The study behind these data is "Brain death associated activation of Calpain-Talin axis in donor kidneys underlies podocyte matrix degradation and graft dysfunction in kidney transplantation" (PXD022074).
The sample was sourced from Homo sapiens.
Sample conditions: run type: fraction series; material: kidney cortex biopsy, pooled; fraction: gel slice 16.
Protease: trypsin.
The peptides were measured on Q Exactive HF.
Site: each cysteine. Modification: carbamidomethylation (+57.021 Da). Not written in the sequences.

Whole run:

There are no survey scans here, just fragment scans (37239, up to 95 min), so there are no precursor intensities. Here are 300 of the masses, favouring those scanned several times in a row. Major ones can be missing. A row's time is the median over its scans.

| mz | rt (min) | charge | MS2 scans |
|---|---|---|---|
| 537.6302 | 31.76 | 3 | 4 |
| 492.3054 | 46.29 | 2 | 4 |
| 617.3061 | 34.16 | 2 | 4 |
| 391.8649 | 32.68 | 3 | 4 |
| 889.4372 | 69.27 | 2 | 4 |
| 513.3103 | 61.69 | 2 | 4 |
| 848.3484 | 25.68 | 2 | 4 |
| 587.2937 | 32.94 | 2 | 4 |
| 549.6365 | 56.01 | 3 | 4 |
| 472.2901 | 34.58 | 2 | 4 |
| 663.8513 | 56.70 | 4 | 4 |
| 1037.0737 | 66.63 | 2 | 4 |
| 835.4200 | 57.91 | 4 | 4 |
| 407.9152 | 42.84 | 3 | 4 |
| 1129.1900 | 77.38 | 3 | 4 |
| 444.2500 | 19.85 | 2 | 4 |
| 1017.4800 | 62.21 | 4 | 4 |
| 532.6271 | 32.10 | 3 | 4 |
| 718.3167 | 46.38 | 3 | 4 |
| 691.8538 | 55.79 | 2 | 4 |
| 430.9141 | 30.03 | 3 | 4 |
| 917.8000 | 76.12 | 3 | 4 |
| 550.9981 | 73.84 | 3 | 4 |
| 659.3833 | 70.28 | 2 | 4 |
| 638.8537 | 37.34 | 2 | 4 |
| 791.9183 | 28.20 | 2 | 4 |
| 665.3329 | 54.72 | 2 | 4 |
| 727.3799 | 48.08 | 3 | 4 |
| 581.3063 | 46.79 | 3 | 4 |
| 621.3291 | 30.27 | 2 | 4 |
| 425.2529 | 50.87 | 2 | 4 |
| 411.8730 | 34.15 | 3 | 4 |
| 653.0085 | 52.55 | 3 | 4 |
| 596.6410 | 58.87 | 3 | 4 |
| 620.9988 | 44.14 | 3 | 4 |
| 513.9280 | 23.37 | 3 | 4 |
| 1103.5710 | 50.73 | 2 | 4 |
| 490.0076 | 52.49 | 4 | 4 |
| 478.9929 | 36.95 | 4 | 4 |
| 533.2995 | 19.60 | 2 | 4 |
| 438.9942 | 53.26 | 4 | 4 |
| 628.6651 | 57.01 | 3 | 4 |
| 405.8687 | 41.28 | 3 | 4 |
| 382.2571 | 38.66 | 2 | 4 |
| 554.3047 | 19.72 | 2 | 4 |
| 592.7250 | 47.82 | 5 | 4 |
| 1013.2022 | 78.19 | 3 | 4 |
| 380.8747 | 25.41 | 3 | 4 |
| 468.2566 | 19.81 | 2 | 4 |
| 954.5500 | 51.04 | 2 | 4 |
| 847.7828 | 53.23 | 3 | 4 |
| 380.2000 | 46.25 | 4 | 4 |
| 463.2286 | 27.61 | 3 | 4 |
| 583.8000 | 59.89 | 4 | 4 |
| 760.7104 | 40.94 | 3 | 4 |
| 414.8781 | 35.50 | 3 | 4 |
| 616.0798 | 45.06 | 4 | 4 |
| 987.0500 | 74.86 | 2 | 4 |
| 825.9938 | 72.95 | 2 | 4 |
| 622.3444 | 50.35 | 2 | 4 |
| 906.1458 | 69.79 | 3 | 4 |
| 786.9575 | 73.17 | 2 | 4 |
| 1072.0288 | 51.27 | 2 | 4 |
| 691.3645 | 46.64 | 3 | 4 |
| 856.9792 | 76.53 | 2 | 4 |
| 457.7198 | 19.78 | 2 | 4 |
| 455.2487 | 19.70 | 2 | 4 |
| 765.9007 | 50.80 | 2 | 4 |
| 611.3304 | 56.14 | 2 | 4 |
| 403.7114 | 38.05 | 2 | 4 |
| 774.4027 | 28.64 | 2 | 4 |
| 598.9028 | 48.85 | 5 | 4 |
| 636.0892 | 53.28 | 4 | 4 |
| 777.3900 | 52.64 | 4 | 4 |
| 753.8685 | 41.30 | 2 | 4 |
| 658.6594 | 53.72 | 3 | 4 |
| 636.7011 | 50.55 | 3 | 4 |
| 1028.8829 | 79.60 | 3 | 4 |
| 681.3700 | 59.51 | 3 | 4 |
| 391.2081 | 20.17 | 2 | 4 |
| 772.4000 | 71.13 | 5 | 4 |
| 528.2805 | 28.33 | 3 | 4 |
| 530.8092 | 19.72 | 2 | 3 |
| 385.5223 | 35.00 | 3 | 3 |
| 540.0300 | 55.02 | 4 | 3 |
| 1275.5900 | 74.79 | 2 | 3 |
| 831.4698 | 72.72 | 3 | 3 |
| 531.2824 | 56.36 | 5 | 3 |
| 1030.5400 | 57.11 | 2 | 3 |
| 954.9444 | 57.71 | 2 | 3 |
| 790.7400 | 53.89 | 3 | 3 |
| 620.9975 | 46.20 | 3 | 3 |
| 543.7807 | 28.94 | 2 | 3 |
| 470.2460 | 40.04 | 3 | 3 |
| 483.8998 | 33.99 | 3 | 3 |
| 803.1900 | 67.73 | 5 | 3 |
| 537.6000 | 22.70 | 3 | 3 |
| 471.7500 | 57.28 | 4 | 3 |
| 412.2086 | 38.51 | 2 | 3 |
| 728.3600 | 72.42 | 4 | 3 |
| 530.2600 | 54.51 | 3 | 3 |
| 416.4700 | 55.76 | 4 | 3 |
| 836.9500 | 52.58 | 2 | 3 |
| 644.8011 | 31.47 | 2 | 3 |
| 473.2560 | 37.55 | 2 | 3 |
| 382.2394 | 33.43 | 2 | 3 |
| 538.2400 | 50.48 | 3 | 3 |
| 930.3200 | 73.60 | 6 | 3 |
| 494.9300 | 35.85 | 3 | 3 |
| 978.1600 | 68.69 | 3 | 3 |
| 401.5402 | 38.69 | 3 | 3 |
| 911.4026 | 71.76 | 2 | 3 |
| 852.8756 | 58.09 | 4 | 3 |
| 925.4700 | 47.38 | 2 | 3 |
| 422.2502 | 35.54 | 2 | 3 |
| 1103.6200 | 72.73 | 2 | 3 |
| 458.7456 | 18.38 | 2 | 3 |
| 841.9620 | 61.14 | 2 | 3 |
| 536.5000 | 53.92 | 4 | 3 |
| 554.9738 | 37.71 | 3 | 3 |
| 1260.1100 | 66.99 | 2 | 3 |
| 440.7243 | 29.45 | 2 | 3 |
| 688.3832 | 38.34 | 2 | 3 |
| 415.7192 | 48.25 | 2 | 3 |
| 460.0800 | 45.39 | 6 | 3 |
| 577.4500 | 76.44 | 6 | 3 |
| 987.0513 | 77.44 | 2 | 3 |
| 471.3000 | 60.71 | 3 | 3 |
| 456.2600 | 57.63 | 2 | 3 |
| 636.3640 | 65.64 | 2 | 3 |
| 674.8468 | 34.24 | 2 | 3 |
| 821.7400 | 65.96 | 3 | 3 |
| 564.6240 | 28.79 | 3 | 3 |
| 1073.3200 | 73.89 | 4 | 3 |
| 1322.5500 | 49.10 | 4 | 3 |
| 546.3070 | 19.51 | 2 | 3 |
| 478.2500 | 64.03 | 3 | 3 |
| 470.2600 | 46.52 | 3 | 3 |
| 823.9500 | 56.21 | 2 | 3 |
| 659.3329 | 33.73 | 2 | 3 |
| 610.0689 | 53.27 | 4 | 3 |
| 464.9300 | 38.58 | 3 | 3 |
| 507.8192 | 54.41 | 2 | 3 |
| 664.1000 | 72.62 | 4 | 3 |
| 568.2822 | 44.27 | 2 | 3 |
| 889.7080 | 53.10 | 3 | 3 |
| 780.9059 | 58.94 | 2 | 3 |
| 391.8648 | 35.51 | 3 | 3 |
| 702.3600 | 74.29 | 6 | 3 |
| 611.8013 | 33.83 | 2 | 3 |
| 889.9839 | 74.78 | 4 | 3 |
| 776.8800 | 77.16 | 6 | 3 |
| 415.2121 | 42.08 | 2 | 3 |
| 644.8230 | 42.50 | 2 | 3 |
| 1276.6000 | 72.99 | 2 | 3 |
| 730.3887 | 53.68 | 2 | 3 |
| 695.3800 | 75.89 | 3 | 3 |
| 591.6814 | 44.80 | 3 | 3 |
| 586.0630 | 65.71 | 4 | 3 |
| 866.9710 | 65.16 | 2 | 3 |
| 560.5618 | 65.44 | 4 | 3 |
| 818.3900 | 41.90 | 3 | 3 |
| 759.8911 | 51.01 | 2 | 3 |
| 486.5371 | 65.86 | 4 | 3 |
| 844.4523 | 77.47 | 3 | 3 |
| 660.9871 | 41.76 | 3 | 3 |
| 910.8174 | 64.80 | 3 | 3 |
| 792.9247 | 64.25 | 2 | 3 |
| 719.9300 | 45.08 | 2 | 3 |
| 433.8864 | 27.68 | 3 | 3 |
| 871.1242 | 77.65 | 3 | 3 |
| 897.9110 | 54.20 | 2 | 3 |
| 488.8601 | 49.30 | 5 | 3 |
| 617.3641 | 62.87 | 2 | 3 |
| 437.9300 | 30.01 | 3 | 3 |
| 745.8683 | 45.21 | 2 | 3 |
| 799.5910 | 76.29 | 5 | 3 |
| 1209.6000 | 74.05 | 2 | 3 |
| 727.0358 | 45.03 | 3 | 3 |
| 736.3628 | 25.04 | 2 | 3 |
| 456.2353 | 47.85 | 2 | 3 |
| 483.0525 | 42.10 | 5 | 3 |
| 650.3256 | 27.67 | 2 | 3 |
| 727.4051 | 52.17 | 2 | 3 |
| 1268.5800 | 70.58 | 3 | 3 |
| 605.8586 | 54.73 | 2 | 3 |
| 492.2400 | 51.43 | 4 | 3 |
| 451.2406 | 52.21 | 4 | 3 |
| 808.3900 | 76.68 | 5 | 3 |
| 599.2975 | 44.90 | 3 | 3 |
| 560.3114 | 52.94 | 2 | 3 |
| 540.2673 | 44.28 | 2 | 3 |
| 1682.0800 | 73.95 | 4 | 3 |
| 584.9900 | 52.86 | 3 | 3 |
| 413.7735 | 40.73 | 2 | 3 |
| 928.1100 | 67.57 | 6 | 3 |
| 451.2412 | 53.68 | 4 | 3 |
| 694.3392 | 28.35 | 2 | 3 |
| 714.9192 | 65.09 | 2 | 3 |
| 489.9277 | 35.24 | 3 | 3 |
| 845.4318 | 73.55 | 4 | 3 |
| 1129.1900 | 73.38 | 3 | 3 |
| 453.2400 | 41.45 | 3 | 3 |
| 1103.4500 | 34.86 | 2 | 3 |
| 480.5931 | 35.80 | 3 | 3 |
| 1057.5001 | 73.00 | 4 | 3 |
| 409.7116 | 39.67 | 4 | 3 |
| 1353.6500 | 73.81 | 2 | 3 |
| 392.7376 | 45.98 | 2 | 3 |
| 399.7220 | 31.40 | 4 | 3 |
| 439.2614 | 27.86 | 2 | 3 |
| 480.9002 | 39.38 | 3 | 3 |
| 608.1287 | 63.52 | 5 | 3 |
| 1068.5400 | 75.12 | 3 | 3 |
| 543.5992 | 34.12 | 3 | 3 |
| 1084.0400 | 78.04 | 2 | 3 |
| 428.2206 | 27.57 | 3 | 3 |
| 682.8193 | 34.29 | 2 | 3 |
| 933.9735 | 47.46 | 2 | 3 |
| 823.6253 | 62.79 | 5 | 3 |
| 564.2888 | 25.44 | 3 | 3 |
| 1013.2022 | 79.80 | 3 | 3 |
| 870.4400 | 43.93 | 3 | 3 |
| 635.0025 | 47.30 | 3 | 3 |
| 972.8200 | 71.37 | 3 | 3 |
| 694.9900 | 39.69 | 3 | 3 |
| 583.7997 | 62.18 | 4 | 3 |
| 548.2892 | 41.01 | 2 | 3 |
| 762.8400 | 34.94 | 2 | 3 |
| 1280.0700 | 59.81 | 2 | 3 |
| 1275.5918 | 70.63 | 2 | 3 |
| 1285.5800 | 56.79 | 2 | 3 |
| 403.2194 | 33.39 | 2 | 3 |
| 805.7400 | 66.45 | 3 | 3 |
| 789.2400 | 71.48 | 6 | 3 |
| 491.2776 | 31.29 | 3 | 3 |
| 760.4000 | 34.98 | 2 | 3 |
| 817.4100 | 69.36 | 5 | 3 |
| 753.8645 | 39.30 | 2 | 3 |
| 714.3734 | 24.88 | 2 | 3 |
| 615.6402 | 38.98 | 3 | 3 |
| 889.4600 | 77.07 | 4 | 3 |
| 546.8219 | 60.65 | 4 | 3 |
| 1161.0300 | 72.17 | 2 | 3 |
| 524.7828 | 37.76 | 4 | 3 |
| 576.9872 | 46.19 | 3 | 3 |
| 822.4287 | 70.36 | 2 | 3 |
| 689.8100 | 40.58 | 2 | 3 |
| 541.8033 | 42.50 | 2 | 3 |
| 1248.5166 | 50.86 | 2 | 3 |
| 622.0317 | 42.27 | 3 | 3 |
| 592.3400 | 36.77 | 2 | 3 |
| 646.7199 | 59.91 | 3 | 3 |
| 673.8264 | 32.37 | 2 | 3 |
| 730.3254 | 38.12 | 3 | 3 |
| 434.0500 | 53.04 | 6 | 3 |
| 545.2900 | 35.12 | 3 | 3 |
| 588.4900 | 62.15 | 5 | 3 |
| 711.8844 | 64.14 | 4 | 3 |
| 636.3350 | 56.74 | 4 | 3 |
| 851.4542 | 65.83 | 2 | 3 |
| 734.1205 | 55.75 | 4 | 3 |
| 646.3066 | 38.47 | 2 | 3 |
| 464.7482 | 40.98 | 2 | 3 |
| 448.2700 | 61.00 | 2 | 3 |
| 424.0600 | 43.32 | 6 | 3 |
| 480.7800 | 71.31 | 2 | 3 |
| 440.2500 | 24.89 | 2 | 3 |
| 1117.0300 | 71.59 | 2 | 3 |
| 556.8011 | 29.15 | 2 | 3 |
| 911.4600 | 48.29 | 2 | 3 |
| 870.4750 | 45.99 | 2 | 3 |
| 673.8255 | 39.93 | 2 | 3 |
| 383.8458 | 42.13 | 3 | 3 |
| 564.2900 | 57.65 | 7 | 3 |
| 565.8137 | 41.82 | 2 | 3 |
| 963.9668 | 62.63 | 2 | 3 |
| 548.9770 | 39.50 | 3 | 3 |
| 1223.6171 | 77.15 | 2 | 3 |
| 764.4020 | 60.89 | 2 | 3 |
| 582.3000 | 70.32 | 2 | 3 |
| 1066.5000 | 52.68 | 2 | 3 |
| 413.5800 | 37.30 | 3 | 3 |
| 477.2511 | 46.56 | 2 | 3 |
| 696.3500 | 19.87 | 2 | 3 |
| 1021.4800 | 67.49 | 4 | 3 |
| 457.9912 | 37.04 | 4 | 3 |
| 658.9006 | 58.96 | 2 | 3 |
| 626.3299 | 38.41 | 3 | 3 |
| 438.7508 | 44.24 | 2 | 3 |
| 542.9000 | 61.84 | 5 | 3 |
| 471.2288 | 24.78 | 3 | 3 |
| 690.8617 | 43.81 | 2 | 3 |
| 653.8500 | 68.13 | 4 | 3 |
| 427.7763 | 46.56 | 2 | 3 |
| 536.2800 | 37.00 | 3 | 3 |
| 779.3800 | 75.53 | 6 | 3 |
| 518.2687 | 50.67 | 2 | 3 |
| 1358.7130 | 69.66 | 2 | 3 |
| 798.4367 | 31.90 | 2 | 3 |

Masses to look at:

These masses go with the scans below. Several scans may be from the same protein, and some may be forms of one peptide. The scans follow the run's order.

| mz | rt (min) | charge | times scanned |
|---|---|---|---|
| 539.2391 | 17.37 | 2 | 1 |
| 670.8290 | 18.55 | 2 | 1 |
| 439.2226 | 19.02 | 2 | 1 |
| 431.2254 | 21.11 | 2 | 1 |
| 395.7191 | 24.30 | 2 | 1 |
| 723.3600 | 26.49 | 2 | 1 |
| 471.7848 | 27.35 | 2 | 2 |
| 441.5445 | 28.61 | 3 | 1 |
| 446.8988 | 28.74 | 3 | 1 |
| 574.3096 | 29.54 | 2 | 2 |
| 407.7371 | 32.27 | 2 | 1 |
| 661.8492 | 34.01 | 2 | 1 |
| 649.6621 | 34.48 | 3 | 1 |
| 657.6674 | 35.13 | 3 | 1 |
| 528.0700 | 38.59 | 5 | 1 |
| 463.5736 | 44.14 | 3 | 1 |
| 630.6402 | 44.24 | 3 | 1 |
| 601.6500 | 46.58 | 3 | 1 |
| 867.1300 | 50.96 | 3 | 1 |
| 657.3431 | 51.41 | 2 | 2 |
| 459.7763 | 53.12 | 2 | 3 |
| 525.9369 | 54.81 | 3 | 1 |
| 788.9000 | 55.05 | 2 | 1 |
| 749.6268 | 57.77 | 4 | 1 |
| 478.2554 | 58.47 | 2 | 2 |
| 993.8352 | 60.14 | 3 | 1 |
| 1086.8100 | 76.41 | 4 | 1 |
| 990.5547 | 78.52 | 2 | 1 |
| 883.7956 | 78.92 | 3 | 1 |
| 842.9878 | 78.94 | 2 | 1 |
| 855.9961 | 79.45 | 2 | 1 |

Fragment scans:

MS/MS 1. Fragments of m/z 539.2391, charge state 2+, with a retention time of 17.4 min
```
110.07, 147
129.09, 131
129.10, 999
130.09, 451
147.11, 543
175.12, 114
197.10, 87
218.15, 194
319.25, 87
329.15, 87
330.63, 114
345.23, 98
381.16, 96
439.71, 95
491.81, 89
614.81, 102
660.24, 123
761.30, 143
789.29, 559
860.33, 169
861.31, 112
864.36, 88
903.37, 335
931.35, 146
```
Best hit: GRDCGNEAAK [99%]
Peak assignments:
- 147.11: y1+
- 218.15: y2+
- 329.15: b3+
- 660.24: b6+
- 330.63: b6++
- 789.29: b7+
- 860.33: b8+
- 129.10: y1-H2O+
- 130.09: y1-NH3+
- 197.10: b2-NH3+

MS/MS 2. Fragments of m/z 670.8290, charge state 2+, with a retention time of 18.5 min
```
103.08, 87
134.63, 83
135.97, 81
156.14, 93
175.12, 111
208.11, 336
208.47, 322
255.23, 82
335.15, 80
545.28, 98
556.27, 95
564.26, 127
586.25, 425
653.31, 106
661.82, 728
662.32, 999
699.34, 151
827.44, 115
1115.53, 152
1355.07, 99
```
Best hit: QPSSNKLHNCR [99%]
Peak assignments:
- 175.12: y1+
- 335.15: y2+
- 586.25: y4+
- 699.34: y5+
- 827.44: y6+
- 1115.53: y9+
- 208.11: b2-H2O+
- 661.82: precursor-H2O++
- 662.32: precursor-NH3++

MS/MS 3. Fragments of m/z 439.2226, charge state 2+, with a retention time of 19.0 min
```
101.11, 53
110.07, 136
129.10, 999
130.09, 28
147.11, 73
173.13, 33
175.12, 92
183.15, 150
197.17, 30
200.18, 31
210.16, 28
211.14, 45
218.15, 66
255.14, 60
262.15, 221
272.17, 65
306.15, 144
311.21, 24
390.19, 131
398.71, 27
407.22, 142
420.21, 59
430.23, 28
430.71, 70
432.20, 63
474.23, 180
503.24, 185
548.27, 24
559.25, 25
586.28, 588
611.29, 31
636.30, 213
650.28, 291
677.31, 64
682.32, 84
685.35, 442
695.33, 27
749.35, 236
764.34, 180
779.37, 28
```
Best hit: KVM[Oxidation]ACPR [99%]
Peak assignments:
- 175.12: y1+
- 272.17: y2+
- 432.20: y3+
- 503.24: y4+
- 650.28: y5+
- 749.35: y6+
- 255.14: y2-NH3+
- 586.28: y5-CH4SO+
- 685.35: y6-CH4SO+
- 210.16: b2-H2O+
- 211.14: b2-NH3+
- 311.21: b3-CH4SO+
- 101.11: a1+
- 200.18: a2+
- 407.22: precursor-CH4SO++
- 430.71: precursor-NH3++

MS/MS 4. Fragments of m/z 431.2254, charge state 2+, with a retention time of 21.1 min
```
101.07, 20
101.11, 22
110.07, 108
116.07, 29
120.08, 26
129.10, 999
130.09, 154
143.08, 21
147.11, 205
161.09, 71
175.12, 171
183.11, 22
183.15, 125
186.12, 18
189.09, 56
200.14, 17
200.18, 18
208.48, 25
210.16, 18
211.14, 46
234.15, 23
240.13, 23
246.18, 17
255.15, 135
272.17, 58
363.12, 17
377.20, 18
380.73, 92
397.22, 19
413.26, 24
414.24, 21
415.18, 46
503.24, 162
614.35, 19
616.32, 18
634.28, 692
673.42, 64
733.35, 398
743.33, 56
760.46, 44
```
Relative to scan 3, this peptide measures about 15.99 Da lighter. Recurring here: scan 3's y1+, y2+ and y4+. Moved by the same mass: scan 3's y5+ to 634.28, y6+ to 733.35.
Best hit: KVMACPR [99%]
Peak assignments:
- 175.12: y1+
- 272.17: y2+
- 503.24: y4+
- 634.28: y5+
- 733.35: y6+
- 255.15: y2-NH3+
- 415.18: y3-NH3+
- 210.16: b2-H2O+
- 211.14: b2-NH3+
- 101.11: a1+
- 200.18: a2+

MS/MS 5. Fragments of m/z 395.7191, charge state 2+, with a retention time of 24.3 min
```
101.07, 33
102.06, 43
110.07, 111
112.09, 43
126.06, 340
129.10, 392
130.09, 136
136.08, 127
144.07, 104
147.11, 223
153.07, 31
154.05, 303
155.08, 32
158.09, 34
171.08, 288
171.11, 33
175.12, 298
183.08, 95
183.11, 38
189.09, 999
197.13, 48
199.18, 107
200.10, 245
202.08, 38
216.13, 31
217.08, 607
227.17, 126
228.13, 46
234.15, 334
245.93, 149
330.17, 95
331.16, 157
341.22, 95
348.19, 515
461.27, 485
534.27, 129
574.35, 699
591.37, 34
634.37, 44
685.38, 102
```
Best hit: SEIINSK [99%]
Peak assignments:
- 147.11: y1+
- 234.15: y2+
- 348.19: y3+
- 461.27: y4+
- 574.35: y5+
- 217.08: b2+
- 129.10: y1-H2O+
- 130.09: y1-NH3+
- 216.13: y2-H2O+
- 330.17: y3-H2O+
- 331.16: y3-NH3+
- 189.09: a2+
- 199.18: internal II-CO
- 202.08: internal NS
- 227.17: internal II
- 228.13: internal IN
- 341.22: internal IIN
- 102.06: imm. E

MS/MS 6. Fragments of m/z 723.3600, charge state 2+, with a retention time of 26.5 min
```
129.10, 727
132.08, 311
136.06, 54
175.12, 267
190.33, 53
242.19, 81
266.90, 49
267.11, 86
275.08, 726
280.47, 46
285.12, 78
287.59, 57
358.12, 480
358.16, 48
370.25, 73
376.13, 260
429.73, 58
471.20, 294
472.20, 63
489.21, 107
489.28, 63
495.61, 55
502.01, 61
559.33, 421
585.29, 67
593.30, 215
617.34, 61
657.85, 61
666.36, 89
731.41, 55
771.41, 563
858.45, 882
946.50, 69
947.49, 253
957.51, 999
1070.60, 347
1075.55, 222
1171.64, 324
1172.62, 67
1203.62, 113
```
Best hit: NCTIVSPDAGGAKR [99%]
Peak assignments:
- 175.12: y1+
- 559.33: y6+
- 771.41: y8+
- 858.45: y9+
- 429.73: y9++
- 957.51: y10+
- 1070.60: y11+
- 1171.64: y12+
- 275.08: b2+
- 376.13: b3+
- 489.21: b4+
- 358.12: b3-H2O+
- 471.20: b4-H2O+
Likely co-fragmented peptide: LKQQSELQSQVR, charge 2, m/z 722.40; its peaks: b2+ 242.19, b3+ 370.25, y4+ 489.28, y5+ 617.34, y8+ 946.50

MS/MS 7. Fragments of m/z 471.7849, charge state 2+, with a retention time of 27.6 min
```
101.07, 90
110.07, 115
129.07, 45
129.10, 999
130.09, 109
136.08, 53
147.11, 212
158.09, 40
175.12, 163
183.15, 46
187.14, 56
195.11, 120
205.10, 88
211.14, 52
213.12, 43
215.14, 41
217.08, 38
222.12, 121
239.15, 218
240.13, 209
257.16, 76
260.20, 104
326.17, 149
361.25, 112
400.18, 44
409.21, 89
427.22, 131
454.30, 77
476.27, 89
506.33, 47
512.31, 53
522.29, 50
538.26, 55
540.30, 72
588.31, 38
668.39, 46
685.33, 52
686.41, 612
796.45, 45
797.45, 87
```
Best hit: KQPLDTLK [99%]
Peak assignments:
- 147.11: y1+
- 260.20: y2+
- 361.25: y3+
- 476.27: y4+
- 686.41: y6+
- 257.16: b2+
- 796.45: b7+
- 129.10: y1-H2O+
- 130.09: y1-NH3+
- 668.39: y6-H2O+
- 797.45: y7-NH3+
- 239.15: b2-H2O+
- 240.13: b2-NH3+
- 326.17: internal PLD
- 427.22: internal PLDT
- 540.30: internal PLDTL
- 101.07: imm. Q

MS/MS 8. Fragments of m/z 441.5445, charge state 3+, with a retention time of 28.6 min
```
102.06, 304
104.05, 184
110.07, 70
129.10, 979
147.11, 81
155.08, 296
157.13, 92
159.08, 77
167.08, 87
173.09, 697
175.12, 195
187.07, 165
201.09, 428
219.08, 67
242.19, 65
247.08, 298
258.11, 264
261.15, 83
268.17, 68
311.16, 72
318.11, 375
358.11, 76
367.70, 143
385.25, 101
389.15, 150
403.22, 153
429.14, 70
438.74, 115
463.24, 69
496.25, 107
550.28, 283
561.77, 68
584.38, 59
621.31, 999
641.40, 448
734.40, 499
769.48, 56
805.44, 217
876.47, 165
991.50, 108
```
Best hit: AEMDAAIASCKR [99%]
Peak assignments:
- 175.12: y1+
- 463.24: y3+
- 550.28: y4+
- 621.31: y5+
- 311.16: y5++
- 734.40: y6+
- 367.70: y6++
- 805.44: y7+
- 403.22: y7++
- 876.47: y8+
- 438.74: y8++
- 991.50: y9+
- 496.25: y9++
- 561.77: y10++
- 201.09: b2+
- 429.14: b4-H2O+
- 173.09: a2+
- 159.08: internal AS
- 187.07: internal DA
- 219.08: internal MD-CO
- 247.08: internal MD
- 258.11: internal DAA
- 318.11: internal MDA
- 389.15: internal MDAA
- 102.06: imm. E
- 104.05: imm. M

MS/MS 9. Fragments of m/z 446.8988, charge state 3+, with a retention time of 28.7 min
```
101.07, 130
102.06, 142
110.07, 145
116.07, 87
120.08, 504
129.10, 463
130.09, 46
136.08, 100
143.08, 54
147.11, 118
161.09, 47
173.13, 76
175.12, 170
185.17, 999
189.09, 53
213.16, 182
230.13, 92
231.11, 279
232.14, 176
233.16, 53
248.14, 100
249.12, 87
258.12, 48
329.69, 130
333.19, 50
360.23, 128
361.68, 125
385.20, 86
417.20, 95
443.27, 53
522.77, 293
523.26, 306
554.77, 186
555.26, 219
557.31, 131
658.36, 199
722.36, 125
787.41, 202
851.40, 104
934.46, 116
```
Best hit: LVQFETNM[Oxidation]KGR [99%]
Peak assignments:
- 175.12: y1+
- 232.14: y2+
- 360.23: y3+
- 722.36: y6+
- 361.68: y6++
- 851.40: y7+
- 213.16: b2+
- 443.27: y4-CH4SO+
- 557.31: y5-CH4SO+
- 658.36: y6-CH4SO+
- 329.69: y6-CH4SO++
- 787.41: y7-CH4SO+
- 417.20: y7-H2O++
- 554.77: y9-H2O++
- 555.26: y9-NH3++
- 185.17: a2+
- 101.07: imm. Q
- 102.06: imm. E
- 120.08: imm. F

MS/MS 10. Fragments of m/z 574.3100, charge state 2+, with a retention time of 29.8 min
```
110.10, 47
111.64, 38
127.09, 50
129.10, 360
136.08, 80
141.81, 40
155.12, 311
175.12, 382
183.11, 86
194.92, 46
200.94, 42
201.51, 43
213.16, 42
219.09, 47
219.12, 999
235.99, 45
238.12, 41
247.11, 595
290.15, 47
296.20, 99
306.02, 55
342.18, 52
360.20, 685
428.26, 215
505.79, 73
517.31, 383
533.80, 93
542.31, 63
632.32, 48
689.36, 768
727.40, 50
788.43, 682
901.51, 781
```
Best hit: M[Oxidation]VLVGDVKDR [99%]
Peak assignments:
- 175.12: y1+
- 290.15: y2+
- 517.31: y4+
- 689.36: y6+
- 788.43: y7+
- 901.51: y8+
- 247.11: b2+
- 360.20: b3+
- 183.11: b2-CH4SO+
- 296.20: b3-CH4SO+
- 219.12: a2+
- 542.31: precursor-CH4SO++
- 213.16: internal VL

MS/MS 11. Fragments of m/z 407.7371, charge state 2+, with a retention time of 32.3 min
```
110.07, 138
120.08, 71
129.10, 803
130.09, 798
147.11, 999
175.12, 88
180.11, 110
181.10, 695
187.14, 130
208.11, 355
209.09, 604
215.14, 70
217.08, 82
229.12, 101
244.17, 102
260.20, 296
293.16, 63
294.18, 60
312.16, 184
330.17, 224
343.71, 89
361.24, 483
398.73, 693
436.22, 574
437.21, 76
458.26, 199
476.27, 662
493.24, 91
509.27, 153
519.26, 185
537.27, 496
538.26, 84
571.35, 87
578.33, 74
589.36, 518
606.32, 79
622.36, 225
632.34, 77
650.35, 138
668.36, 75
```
Compared with scan 7, this peptide measures about 128.10 Da lighter. The peaks in common include that scan's y1+, y2+, y3+ and y4+. Shifted by that mass: scan 7's b7+ to 668.36 (b6+ here).
Best hit: QPLDTLK [95%]
Peak assignments:
- 147.11: y1+
- 260.20: y2+
- 361.24: y3+
- 476.27: y4+
- 589.36: y5+
- 343.71: y6++
- 668.36: b6+
- 129.10: y1-H2O+
- 130.09: y1-NH3+
- 458.26: y4-H2O+
- 571.35: y5-H2O+
- 208.11: b2-H2O+
- 209.09: b2-NH3+
- 436.22: b4-H2O+
- 537.27: b5-H2O+
- 650.35: b6-H2O+
- 398.73: precursor-H2O++
- 187.14: internal TL-CO
- 215.14: internal TL
- 217.08: internal DT
- 229.12: internal LD
- 312.16: internal LDT-H2O
- 330.17: internal LDT

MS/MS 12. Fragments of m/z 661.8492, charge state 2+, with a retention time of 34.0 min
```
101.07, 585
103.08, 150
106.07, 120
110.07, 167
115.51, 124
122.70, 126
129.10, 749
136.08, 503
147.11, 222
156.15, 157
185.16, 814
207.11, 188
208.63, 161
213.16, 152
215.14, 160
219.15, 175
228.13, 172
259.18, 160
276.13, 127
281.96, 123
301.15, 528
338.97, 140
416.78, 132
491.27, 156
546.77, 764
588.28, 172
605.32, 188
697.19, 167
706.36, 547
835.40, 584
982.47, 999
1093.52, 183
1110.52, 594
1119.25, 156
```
Compared with scan 9, this peptide measures about 15.99 Da lighter. Shared peaks include that scan's b2+. Moved by the same mass: scan 9's y6+ to 706.36, y7+ to 835.40.
Best hit: LVQFETNMKGR [99%]
Peak assignments:
- 491.27: y4+
- 605.32: y5+
- 706.36: y6+
- 835.40: y7+
- 982.47: y8+
- 1110.52: y9+
- 213.16: b2+
- 588.28: y5-NH3+
- 1093.52: y9-NH3+
- 546.77: y9-H2O++
- 185.16: a2+
- 228.13: internal VQ
- 276.13: internal QF
- 101.07: imm. Q

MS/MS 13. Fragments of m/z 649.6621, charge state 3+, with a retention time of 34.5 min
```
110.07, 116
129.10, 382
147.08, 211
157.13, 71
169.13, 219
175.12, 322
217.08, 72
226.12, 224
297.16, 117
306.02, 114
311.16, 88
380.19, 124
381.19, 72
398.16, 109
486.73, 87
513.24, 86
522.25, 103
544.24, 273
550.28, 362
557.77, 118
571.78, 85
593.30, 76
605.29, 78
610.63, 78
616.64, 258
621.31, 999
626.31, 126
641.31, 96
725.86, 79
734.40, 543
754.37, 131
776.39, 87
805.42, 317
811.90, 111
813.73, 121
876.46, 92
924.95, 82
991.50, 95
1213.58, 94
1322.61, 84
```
Against scan 8, the neutral mass is about 624.35 Da heavier. Recurring here: scan 8's y1+, y4+, y5+, y5++, y6+, y7+, y8+ and y9+.
Best hit: VPQATKAEMDAAIASCKR [99%]
Peak assignments:
- 175.12: y1+
- 550.28: y4+
- 621.31: y5+
- 311.16: y5++
- 734.40: y6+
- 805.42: y7+
- 876.46: y8+
- 991.50: y9+
- 1322.61: y12+
- 725.86: y13++
- 776.39: y14++
- 811.90: y15++
- 616.64: y17+++
- 571.78: b11++
- 1213.58: b12+
- 169.13: a2+
- 226.12: internal PQ
- 297.16: internal PQA

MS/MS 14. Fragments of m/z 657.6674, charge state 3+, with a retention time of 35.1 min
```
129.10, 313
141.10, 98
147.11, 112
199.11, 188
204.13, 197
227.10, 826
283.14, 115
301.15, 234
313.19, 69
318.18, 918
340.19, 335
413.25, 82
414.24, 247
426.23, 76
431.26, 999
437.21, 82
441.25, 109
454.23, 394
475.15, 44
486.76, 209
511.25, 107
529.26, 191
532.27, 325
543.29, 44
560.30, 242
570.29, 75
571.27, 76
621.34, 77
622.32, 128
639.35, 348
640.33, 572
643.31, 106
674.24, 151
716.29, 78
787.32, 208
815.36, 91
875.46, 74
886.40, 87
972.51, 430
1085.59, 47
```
Best hit: APDM[Oxidation]DQLVLPSKQPSSNK [90%]
Peak assignments:
- 147.11: y1+
- 532.27: y5+
- 875.46: y8+
- 972.51: y9+
- 486.76: y9++
- 1085.59: y10+
- 543.29: y10++
- 674.24: b6+
- 787.32: b7+
- 886.40: b8+
- 129.10: y1-H2O+
- 643.31: y6-NH3+
- 141.10: a2+
- 313.19: internal PSK
- 441.25: internal PSKQ
- 475.15: internal PDM[Oxidation]D
- 716.29: internal PDM[Oxidation]DQL

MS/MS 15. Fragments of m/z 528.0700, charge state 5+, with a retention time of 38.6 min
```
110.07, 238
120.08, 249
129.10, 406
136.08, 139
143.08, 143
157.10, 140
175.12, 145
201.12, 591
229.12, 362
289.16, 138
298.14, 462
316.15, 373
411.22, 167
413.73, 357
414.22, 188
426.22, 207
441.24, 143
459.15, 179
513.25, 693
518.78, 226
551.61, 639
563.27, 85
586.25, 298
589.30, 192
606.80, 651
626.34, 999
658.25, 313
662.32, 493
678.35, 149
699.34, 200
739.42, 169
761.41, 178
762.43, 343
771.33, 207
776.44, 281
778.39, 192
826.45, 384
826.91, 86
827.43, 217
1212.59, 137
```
Best hit: APDMDQLVLPSKQPSSNKLHNCR at M+1 [90%]
Peak assignments:
- 175.12: y1+
- 586.25: y4+
- 699.34: y5+
- 827.43: y6+
- 414.22: y6++
- 1212.59: y10+
- 606.80: y10++
- 778.39: y13++
- 826.91: y14++
- 551.61: y14+++
- 589.30: y15+++
- 658.25: b6+
- 771.33: b7+
- 662.32: y11-NH3++
- 441.24: internal PSKQ
- 459.15: internal PDMD
- 110.07: imm. H

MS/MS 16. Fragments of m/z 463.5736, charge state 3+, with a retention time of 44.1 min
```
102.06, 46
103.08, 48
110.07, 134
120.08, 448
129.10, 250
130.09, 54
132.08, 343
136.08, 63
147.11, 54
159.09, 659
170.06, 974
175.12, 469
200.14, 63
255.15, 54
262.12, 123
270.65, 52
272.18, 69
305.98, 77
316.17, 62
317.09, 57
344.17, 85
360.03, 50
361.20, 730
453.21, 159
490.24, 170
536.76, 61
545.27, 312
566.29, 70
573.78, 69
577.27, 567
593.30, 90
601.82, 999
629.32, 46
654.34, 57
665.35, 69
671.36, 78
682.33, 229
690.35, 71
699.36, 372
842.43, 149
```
Best hit: WIRENISEWR [99%]
Peak assignments:
- 175.12: y1+
- 361.20: y2+
- 490.24: y3+
- 577.27: y4+
- 690.35: y5+
- 545.27: y8++
- 601.82: y9++
- 699.36: b5+
- 344.17: y2-NH3+
- 536.76: y8-NH3++
- 593.30: y9-NH3++
- 682.33: b5-NH3+
- 272.18: a2+
- 671.36: a5+
- 102.06: imm. E
- 159.09: imm. W

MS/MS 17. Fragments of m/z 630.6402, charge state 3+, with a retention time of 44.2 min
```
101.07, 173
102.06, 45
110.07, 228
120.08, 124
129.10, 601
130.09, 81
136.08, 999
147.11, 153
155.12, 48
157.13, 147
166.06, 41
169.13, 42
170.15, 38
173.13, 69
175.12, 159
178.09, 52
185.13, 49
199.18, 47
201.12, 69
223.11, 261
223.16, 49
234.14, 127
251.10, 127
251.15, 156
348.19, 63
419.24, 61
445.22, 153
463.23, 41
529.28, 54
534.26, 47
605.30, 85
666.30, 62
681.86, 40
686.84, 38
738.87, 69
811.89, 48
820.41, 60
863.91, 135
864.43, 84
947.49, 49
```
Relative to scan 5, the neutral mass is about 1099.48 Da heavier. Shared peaks include scan 5's y1+, y2+ and y3+.
Best hit: YSYNTEWRSEIINSK [99%]
Peak assignments:
- 147.11: y1+
- 234.14: y2+
- 348.19: y3+
- 681.86: y11++
- 738.87: y12++
- 820.41: y13++
- 863.91: y14++
- 251.10: b2+
- 129.10: y1-H2O+
- 130.09: y1-NH3+
- 811.89: y13-NH3++
- 223.11: a2+
- 102.06: imm. E
- 136.08: imm. Y

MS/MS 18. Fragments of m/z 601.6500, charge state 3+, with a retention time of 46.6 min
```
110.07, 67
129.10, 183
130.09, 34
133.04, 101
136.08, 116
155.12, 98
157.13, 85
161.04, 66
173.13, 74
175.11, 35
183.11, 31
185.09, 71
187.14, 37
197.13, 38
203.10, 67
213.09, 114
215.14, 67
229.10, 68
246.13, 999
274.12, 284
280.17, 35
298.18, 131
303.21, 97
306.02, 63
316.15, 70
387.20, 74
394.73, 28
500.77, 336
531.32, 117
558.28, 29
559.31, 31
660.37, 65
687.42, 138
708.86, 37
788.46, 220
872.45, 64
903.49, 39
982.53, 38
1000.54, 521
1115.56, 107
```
Best hit: CILTTVDPDTGVIDRK [99%]
Peak assignments:
- 303.21: y2+
- 531.32: y4+
- 687.42: y6+
- 788.46: y7+
- 394.73: y7++
- 903.49: y8+
- 1000.54: y9+
- 500.77: y9++
- 1115.56: y10+
- 558.28: y10++
- 708.86: y13++
- 274.12: b2+
- 387.20: b3+
- 129.10: y1-H2O+
- 130.09: y1-NH3+
- 982.53: y9-H2O+
- 133.04: a1+
- 246.13: a2+
- 175.11: internal TT-CO
- 185.09: internal DP-CO
- 187.14: internal LT-CO
- 197.13: internal LT-H2O
- 203.10: internal TT
- 213.09: internal DP
- 215.14: internal LT
- 316.15: internal TVD

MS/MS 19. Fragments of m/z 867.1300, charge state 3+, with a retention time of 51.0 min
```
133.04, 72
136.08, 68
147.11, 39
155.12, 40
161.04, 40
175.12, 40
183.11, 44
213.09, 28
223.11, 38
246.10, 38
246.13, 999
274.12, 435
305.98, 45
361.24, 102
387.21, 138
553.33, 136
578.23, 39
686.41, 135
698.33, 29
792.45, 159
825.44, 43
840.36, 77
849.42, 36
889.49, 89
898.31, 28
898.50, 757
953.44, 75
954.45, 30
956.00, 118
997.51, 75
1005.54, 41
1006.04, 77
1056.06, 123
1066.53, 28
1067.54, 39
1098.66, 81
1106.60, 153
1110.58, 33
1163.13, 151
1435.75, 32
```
Best hit: CILTTVDPDTGVIDRKQPLDTLK at M+1 [99%]
Peak assignments:
- 147.11: y1+
- 361.24: y3+
- 686.41: y6+
- 1098.66: y9+
- 792.45: y14++
- 898.50: y16++
- 956.00: y17++
- 1056.06: y19++
- 1106.60: y20++
- 1163.13: y21++
- 274.12: b2+
- 387.21: b3+
- 889.49: y16-H2O++
- 1110.58: b20-H2O++
- 133.04: a1+
- 246.13: a2+
- 213.09: internal DP

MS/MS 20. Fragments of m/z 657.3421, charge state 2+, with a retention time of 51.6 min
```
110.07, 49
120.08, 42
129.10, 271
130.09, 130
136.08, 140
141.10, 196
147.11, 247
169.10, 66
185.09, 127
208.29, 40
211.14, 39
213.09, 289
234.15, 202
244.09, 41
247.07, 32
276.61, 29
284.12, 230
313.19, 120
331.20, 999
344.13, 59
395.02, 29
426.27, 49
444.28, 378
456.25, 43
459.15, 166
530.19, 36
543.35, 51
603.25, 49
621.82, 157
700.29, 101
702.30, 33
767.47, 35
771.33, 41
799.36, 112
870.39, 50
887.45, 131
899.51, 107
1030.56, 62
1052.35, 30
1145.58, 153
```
Best hit: APDMDQLVLPSK [99%]
Peak assignments:
- 147.11: y1+
- 234.15: y2+
- 331.20: y3+
- 444.28: y4+
- 543.35: y5+
- 899.51: y8+
- 1030.56: y9+
- 1145.58: y10+
- 621.82: y11++
- 169.10: b2+
- 284.12: b3+
- 530.19: b5+
- 771.33: b7+
- 870.39: b8+
- 129.10: y1-H2O+
- 130.09: y1-NH3+
- 313.19: y3-H2O+
- 426.27: y4-H2O+
- 767.47: y7-NH3+
- 141.10: a2+
- 185.09: internal PS
- 211.14: internal LP
- 213.09: internal PD
- 244.09: internal DQ
- 247.07: internal DM
- 456.25: internal DQLV
- 459.15: internal PDMD

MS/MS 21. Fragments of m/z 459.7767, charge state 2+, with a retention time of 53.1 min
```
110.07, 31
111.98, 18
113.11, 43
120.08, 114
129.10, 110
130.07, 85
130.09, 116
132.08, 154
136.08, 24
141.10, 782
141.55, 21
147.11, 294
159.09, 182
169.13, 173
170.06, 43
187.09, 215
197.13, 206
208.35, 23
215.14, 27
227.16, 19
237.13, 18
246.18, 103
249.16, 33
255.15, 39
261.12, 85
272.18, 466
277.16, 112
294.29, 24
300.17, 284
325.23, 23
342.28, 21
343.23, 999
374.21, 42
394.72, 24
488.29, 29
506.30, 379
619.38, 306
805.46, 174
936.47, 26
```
Best hit: LWIYPVK [99%]
Peak assignments:
- 147.11: y1+
- 246.18: y2+
- 343.23: y3+
- 506.30: y4+
- 619.38: y5+
- 805.46: y6+
- 300.17: b2+
- 129.10: y1-H2O+
- 130.09: y1-NH3+
- 325.23: y3-H2O+
- 488.29: y4-H2O+
- 394.72: y6-NH3++
- 272.18: a2+
- 169.13: internal PV-CO
- 197.13: internal PV
- 249.16: internal IY-CO
- 261.12: internal YP
- 277.16: internal IY
- 374.21: internal IYP
- 136.08: imm. Y
- 159.09: imm. W

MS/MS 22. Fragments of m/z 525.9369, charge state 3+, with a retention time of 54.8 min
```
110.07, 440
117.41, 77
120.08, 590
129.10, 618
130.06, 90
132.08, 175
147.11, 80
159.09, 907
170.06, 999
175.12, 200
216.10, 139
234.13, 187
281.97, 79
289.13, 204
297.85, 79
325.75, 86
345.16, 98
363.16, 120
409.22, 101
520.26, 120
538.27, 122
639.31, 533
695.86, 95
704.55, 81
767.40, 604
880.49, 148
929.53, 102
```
Best hit: WFTNFLKTEAYR [99%]
Peak assignments:
- 175.12: y1+
- 409.22: y3+
- 538.27: y4+
- 639.31: y5+
- 767.40: y6+
- 880.49: y7+
- 520.26: precursor-NH3+++
- 216.10: internal TN
- 345.16: internal FTN-H2O
- 363.16: internal FTN
- 120.08: imm. F
- 159.09: imm. W

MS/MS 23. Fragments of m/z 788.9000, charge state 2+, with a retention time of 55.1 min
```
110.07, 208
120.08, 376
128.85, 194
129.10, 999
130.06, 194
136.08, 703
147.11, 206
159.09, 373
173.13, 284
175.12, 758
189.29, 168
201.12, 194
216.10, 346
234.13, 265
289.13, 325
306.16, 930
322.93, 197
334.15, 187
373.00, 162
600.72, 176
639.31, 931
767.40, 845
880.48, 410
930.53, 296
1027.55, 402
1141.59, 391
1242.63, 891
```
Best hit: WFTNFLKTEAYR at M+1 [99%]
Peak assignments:
- 175.12: y1+
- 639.31: y5+
- 767.40: y6+
- 880.48: y7+
- 1027.55: y8+
- 1141.59: y9+
- 1242.63: y10+
- 334.15: b2+
- 306.16: a2+
- 216.10: internal TN
- 120.08: imm. F
- 136.08: imm. Y
- 159.09: imm. W

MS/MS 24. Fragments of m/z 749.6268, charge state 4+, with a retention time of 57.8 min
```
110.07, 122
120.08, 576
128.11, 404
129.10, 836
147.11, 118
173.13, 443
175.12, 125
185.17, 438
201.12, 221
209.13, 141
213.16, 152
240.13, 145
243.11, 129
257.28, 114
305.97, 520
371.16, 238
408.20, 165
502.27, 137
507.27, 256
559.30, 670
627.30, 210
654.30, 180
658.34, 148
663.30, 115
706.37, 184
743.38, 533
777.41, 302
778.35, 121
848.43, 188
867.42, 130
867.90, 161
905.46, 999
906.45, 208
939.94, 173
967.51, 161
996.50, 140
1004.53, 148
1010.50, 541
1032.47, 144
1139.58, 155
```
Best hit: NHGVVM[Oxidation]PDANKENTLNQLVGAAFGAAGQR [90%]
Peak assignments:
- 175.12: y1+
- 502.27: y5+
- 559.30: y6+
- 706.37: y7+
- 777.41: y8+
- 848.43: y9+
- 905.46: y10+
- 1004.53: y11+
- 408.20: b4+
- 507.27: b5+
- 654.30: b6+
- 939.94: b17++
- 996.50: b18++
- 185.17: internal LV-CO
- 213.16: internal LV
- 243.11: internal NQ
- 110.07: imm. H
- 120.08: imm. F

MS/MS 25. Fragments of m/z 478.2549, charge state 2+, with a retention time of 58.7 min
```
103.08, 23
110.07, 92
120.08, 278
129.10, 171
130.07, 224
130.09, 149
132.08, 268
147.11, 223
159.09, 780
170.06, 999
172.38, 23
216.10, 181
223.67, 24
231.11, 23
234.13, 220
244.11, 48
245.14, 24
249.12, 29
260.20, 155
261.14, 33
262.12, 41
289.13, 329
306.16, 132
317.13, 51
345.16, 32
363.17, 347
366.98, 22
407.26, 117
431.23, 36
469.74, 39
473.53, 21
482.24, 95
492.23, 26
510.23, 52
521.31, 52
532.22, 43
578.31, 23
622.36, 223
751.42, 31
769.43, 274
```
Best hit: WFTNFLK [99%]
Peak assignments:
- 147.11: y1+
- 260.20: y2+
- 407.26: y3+
- 521.31: y4+
- 622.36: y5+
- 769.43: y6+
- 129.10: y1-H2O+
- 130.09: y1-NH3+
- 751.42: y6-H2O+
- 532.22: b4-NH3+
- 306.16: a2+
- 469.74: precursor-NH3++
- 216.10: internal TN
- 231.11: internal FT-H2O
- 249.12: internal FT
- 262.12: internal NF
- 345.16: internal FTN-H2O
- 363.17: internal FTN
- 510.23: internal FTNF
- 120.08: imm. F
- 159.09: imm. W

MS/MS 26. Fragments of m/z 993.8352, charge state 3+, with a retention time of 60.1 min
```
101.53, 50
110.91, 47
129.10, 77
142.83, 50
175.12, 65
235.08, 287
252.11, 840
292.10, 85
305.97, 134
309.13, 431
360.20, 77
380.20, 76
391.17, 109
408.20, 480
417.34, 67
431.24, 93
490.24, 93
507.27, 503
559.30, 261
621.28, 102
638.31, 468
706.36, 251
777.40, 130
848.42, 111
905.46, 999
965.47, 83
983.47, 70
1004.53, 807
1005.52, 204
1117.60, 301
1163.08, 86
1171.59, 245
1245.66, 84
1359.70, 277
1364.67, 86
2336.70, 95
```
Relative to scan 24, this peptide measures about 15.99 Da lighter. The peaks in common include that scan's b5+, y1+, y6+, y7+, y8+, y9+, y10+ and y11+. Moved by the same mass: scan 24's b6+ to 638.31.
Best hit: NHGVVMPDANKENTLNQLVGAAFGAAGQR [99%]
Peak assignments:
- 175.12: y1+
- 360.20: y3+
- 431.24: y4+
- 559.30: y6+
- 706.36: y7+
- 777.40: y8+
- 848.42: y9+
- 905.46: y10+
- 1004.53: y11+
- 1117.60: y12+
- 1245.66: y13+
- 1359.70: y14+
- 1171.59: y23++
- 252.11: b2+
- 309.13: b3+
- 408.20: b4+
- 507.27: b5+
- 638.31: b6+
- 1163.08: y23-NH3++
- 235.08: b2-NH3+
- 292.10: b3-NH3+
- 391.17: b4-NH3+
- 490.24: b5-NH3+
- 621.28: b6-NH3+
- 380.20: a4+

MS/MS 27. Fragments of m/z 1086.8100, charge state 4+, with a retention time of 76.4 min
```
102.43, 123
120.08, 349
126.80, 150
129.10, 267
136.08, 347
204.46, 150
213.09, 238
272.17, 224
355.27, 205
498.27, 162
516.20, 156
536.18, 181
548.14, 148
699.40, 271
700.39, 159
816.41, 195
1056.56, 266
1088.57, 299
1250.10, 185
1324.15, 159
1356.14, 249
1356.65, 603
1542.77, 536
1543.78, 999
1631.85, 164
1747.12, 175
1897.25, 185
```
Best hit: KLLPTLDQNFQVAYPDYCPLLIM[Oxidation]TDASLVDLNTRMEK at M+2 [30%] or KLLPTLDQNFQVAYPDYCPLLIMTDASLVDLNTRM[Oxidation]EK at M+2 [25%]
The peaks do not settle the modification site.
Peak assignments, taking the likeliest candidate:
- 1088.57: y19++
- 1250.10: y21++
- 1356.14: y23++
- 355.27: b3+
- 699.40: b12++
- 1631.85: b14+
- 129.10: y1-H2O+
- 1056.56: y19-CH4SO++
- 1324.15: y23-CH4SO++
- 536.18: internal PDYC
- 120.08: imm. F
- 136.08: imm. Y
- 1356.65: y23++ 13C

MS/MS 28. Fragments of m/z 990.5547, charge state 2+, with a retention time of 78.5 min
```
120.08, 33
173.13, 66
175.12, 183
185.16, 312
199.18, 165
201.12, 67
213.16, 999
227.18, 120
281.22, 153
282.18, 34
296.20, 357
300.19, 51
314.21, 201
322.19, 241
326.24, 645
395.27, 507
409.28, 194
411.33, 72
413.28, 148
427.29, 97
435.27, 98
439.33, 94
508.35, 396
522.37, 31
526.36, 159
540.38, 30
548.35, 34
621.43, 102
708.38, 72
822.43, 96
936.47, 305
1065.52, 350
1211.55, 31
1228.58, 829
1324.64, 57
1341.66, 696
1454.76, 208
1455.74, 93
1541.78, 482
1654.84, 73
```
Best hit: LVLISIIYENNCLIFR [99%]
Peak assignments:
- 175.12: y1+
- 322.19: y2+
- 435.27: y3+
- 548.35: y4+
- 708.38: y5+
- 822.43: y6+
- 936.47: y7+
- 1065.52: y8+
- 1228.58: y9+
- 1341.66: y10+
- 1454.76: y11+
- 1541.78: y12+
- 1654.84: y13+
- 213.16: b2+
- 326.24: b3+
- 439.33: b4+
- 526.36: b5+
- 1211.55: y9-NH3+
- 1324.64: y10-NH3+
- 508.35: b5-H2O+
- 621.43: b6-H2O+
- 185.16: a2+
- 411.33: a4+
- 173.13: internal IS-CO
- 199.18: internal LI-CO
- 201.12: internal IS
- 227.18: internal LI
- 296.20: internal LIS-H2O
- 314.21: internal LIS
- 413.28: internal VLIS
- 427.29: internal LISI
- 120.08: imm. F

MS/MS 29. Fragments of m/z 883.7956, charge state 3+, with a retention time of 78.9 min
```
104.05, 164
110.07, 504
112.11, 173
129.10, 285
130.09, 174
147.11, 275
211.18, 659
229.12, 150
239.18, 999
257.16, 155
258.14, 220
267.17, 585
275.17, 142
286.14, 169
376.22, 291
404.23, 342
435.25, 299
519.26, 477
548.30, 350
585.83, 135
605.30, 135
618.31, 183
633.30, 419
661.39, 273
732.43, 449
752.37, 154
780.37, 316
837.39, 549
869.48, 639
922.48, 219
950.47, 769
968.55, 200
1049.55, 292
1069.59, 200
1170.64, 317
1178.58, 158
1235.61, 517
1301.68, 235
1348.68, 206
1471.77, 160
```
Best hit: none found

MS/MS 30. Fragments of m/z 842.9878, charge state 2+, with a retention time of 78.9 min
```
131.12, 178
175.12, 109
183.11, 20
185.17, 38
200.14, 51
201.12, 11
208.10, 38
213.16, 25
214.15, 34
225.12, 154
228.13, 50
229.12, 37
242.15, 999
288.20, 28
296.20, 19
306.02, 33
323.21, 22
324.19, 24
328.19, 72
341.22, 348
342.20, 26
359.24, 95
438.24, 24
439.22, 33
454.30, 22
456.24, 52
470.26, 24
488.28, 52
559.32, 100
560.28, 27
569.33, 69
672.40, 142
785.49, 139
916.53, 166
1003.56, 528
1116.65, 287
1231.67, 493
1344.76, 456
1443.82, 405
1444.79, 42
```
Best hit: IQVIDISMILAEAIR [99%]
Peak assignments:
- 175.12: y1+
- 288.20: y2+
- 359.24: y3+
- 488.28: y4+
- 559.32: y5+
- 672.40: y6+
- 785.49: y7+
- 916.53: y8+
- 1003.56: y9+
- 1116.65: y10+
- 1231.67: y11+
- 1344.76: y12+
- 1443.82: y13+
- 242.15: b2+
- 341.22: b3+
- 454.30: b4+
- 569.33: b5+
- 225.12: b2-NH3+
- 323.21: b3-H2O+
- 324.19: b3-NH3+
- 214.15: a2+
- 183.11: internal IS-H2O
- 185.17: internal VI-CO
- 200.14: internal QV-CO
- 201.12: internal IS
- 213.16: internal VI
- 228.13: internal QV
- 229.12: internal ID
- 328.19: internal VID
- 342.20: internal IDI
- 456.24: internal QVID

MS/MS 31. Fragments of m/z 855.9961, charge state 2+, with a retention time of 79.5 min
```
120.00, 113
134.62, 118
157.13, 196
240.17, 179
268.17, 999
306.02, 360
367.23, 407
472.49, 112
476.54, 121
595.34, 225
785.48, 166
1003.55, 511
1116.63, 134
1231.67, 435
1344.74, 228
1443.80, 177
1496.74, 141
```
Best hit: [Delta:H(2)C(2)]-IQVIDISMILAEAIR [40%]
Peak assignments:
- 785.48: y7+
- 1003.55: y9+
- 1116.63: y10+
- 1231.67: y11+
- 1344.74: y12+
- 1443.80: y13+
- 268.17: b2+
- 367.23: b3+
- 595.34: b5+
- 240.17: a2+

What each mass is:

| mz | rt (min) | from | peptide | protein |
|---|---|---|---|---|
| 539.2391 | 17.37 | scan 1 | GRDCGNEAAK | MTARC2 |
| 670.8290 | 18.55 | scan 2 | QPSSNKLHNCR | MTARC2 |
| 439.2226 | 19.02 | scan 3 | KVM[Oxidation]ACPR | MTARC2 |
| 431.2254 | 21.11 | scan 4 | KVMACPR | MTARC2 |
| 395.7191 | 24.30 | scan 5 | SEIINSK | TMEM43 |
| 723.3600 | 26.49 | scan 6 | NCTIVSPDAGGAKR | PRPS1 |
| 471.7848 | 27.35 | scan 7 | KQPLDTLK | MTARC2 |
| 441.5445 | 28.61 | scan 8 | AEMDAAIASCKR | ALDH6A1 |
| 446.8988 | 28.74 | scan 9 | LVQFETNM[Oxidation]KGR | MTARC2 |
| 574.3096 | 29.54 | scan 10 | M[Oxidation]VLVGDVKDR | PRPS1 (or a close relative) |
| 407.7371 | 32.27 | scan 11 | QPLDTLK | MTARC2 (or a close relative) |
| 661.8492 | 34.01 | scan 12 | LVQFETNMKGR | MTARC2 |
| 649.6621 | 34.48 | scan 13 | VPQATKAEMDAAIASCKR | ALDH6A1 |
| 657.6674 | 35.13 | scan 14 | APDM[Oxidation]DQLVLPSKQPSSNK | MTARC2 |
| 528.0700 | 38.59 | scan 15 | APDMDQLVLPSKQPSSNKLHNCR at M+1 | MTARC2 |
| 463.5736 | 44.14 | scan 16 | WIRENISEWR | PRPS1 |
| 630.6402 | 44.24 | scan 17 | YSYNTEWRSEIINSK | TMEM43 |
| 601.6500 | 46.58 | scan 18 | CILTTVDPDTGVIDRK | MTARC2 |
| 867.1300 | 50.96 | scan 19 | CILTTVDPDTGVIDRKQPLDTLK at M+1 | MTARC2 |
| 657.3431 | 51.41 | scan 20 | APDMDQLVLPSK | MTARC2 |
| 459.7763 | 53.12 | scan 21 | LWIYPVK | MTARC2 (or a close relative) |
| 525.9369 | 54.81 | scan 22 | WFTNFLKTEAYR | MTARC2 |
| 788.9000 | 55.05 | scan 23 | WFTNFLKTEAYR at M+1 | MTARC2 |
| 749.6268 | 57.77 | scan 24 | NHGVVM[Oxidation]PDANKENTLNQLVGAAFGAAGQR | ALDH6A1 |
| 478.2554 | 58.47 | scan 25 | WFTNFLK | MTARC2 |
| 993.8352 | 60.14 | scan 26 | NHGVVMPDANKENTLNQLVGAAFGAAGQR | ALDH6A1 |
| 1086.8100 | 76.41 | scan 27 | KLLPTLDQNFQVAYPDYCPLLIM[Oxidation]TDASLVDLNTRMEK at M+2 (only a guess) | MTARC2, if the peptide is right |
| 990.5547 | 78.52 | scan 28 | LVLISIIYENNCLIFR | MTARC2 |
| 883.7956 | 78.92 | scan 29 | unlabelled | - |
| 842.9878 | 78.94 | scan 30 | IQVIDISMILAEAIR | PRPS1 (or a close relative) |
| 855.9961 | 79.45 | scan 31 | [Delta:H(2)C(2)]-IQVIDISMILAEAIR (only a guess) | PRPS1 (or a close relative), if the peptide is right |

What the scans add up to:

- Scans 1, 2, 3, 4, 7, 9, 11, 12, 14, 15, 18, 19, 20, 21, 22, 23, 25 and 28: 15 peptides of Mitochondrial amidoxime reducing component 2 (MTARC2, Q969Z3). These scans cover residues 60-66, 111-149, 157-189 and 265-294 of its 335 residues. 2 of the peptides could also come from a close relative. Scan 27 may belong here too.
- Scans 5 and 17: 2 peptides of Transmembrane protein 43 (TMEM43, Q9BTV4). These scans cover residues 145-159 of its 400 residues.
- Scans 6, 10, 16 and 30: 4 peptides of Ribose-phosphate pyrophosphokinase 1 (PRPS1, P60891). These scans cover residues 154-177, 205-214 and 287-301 of its 318 residues. 2 of the peptides could also come from a close relative. Scan 31 may belong here too.
- Scans 8, 13, 24 and 26: 3 peptides of Methylmalonate-semialdehyde/malonate-semialdehyde dehydrogenase [acylating], mitochondrial (ALDH6A1, Q02252). These scans cover residues 71-88 and 288-316 of its 535 residues.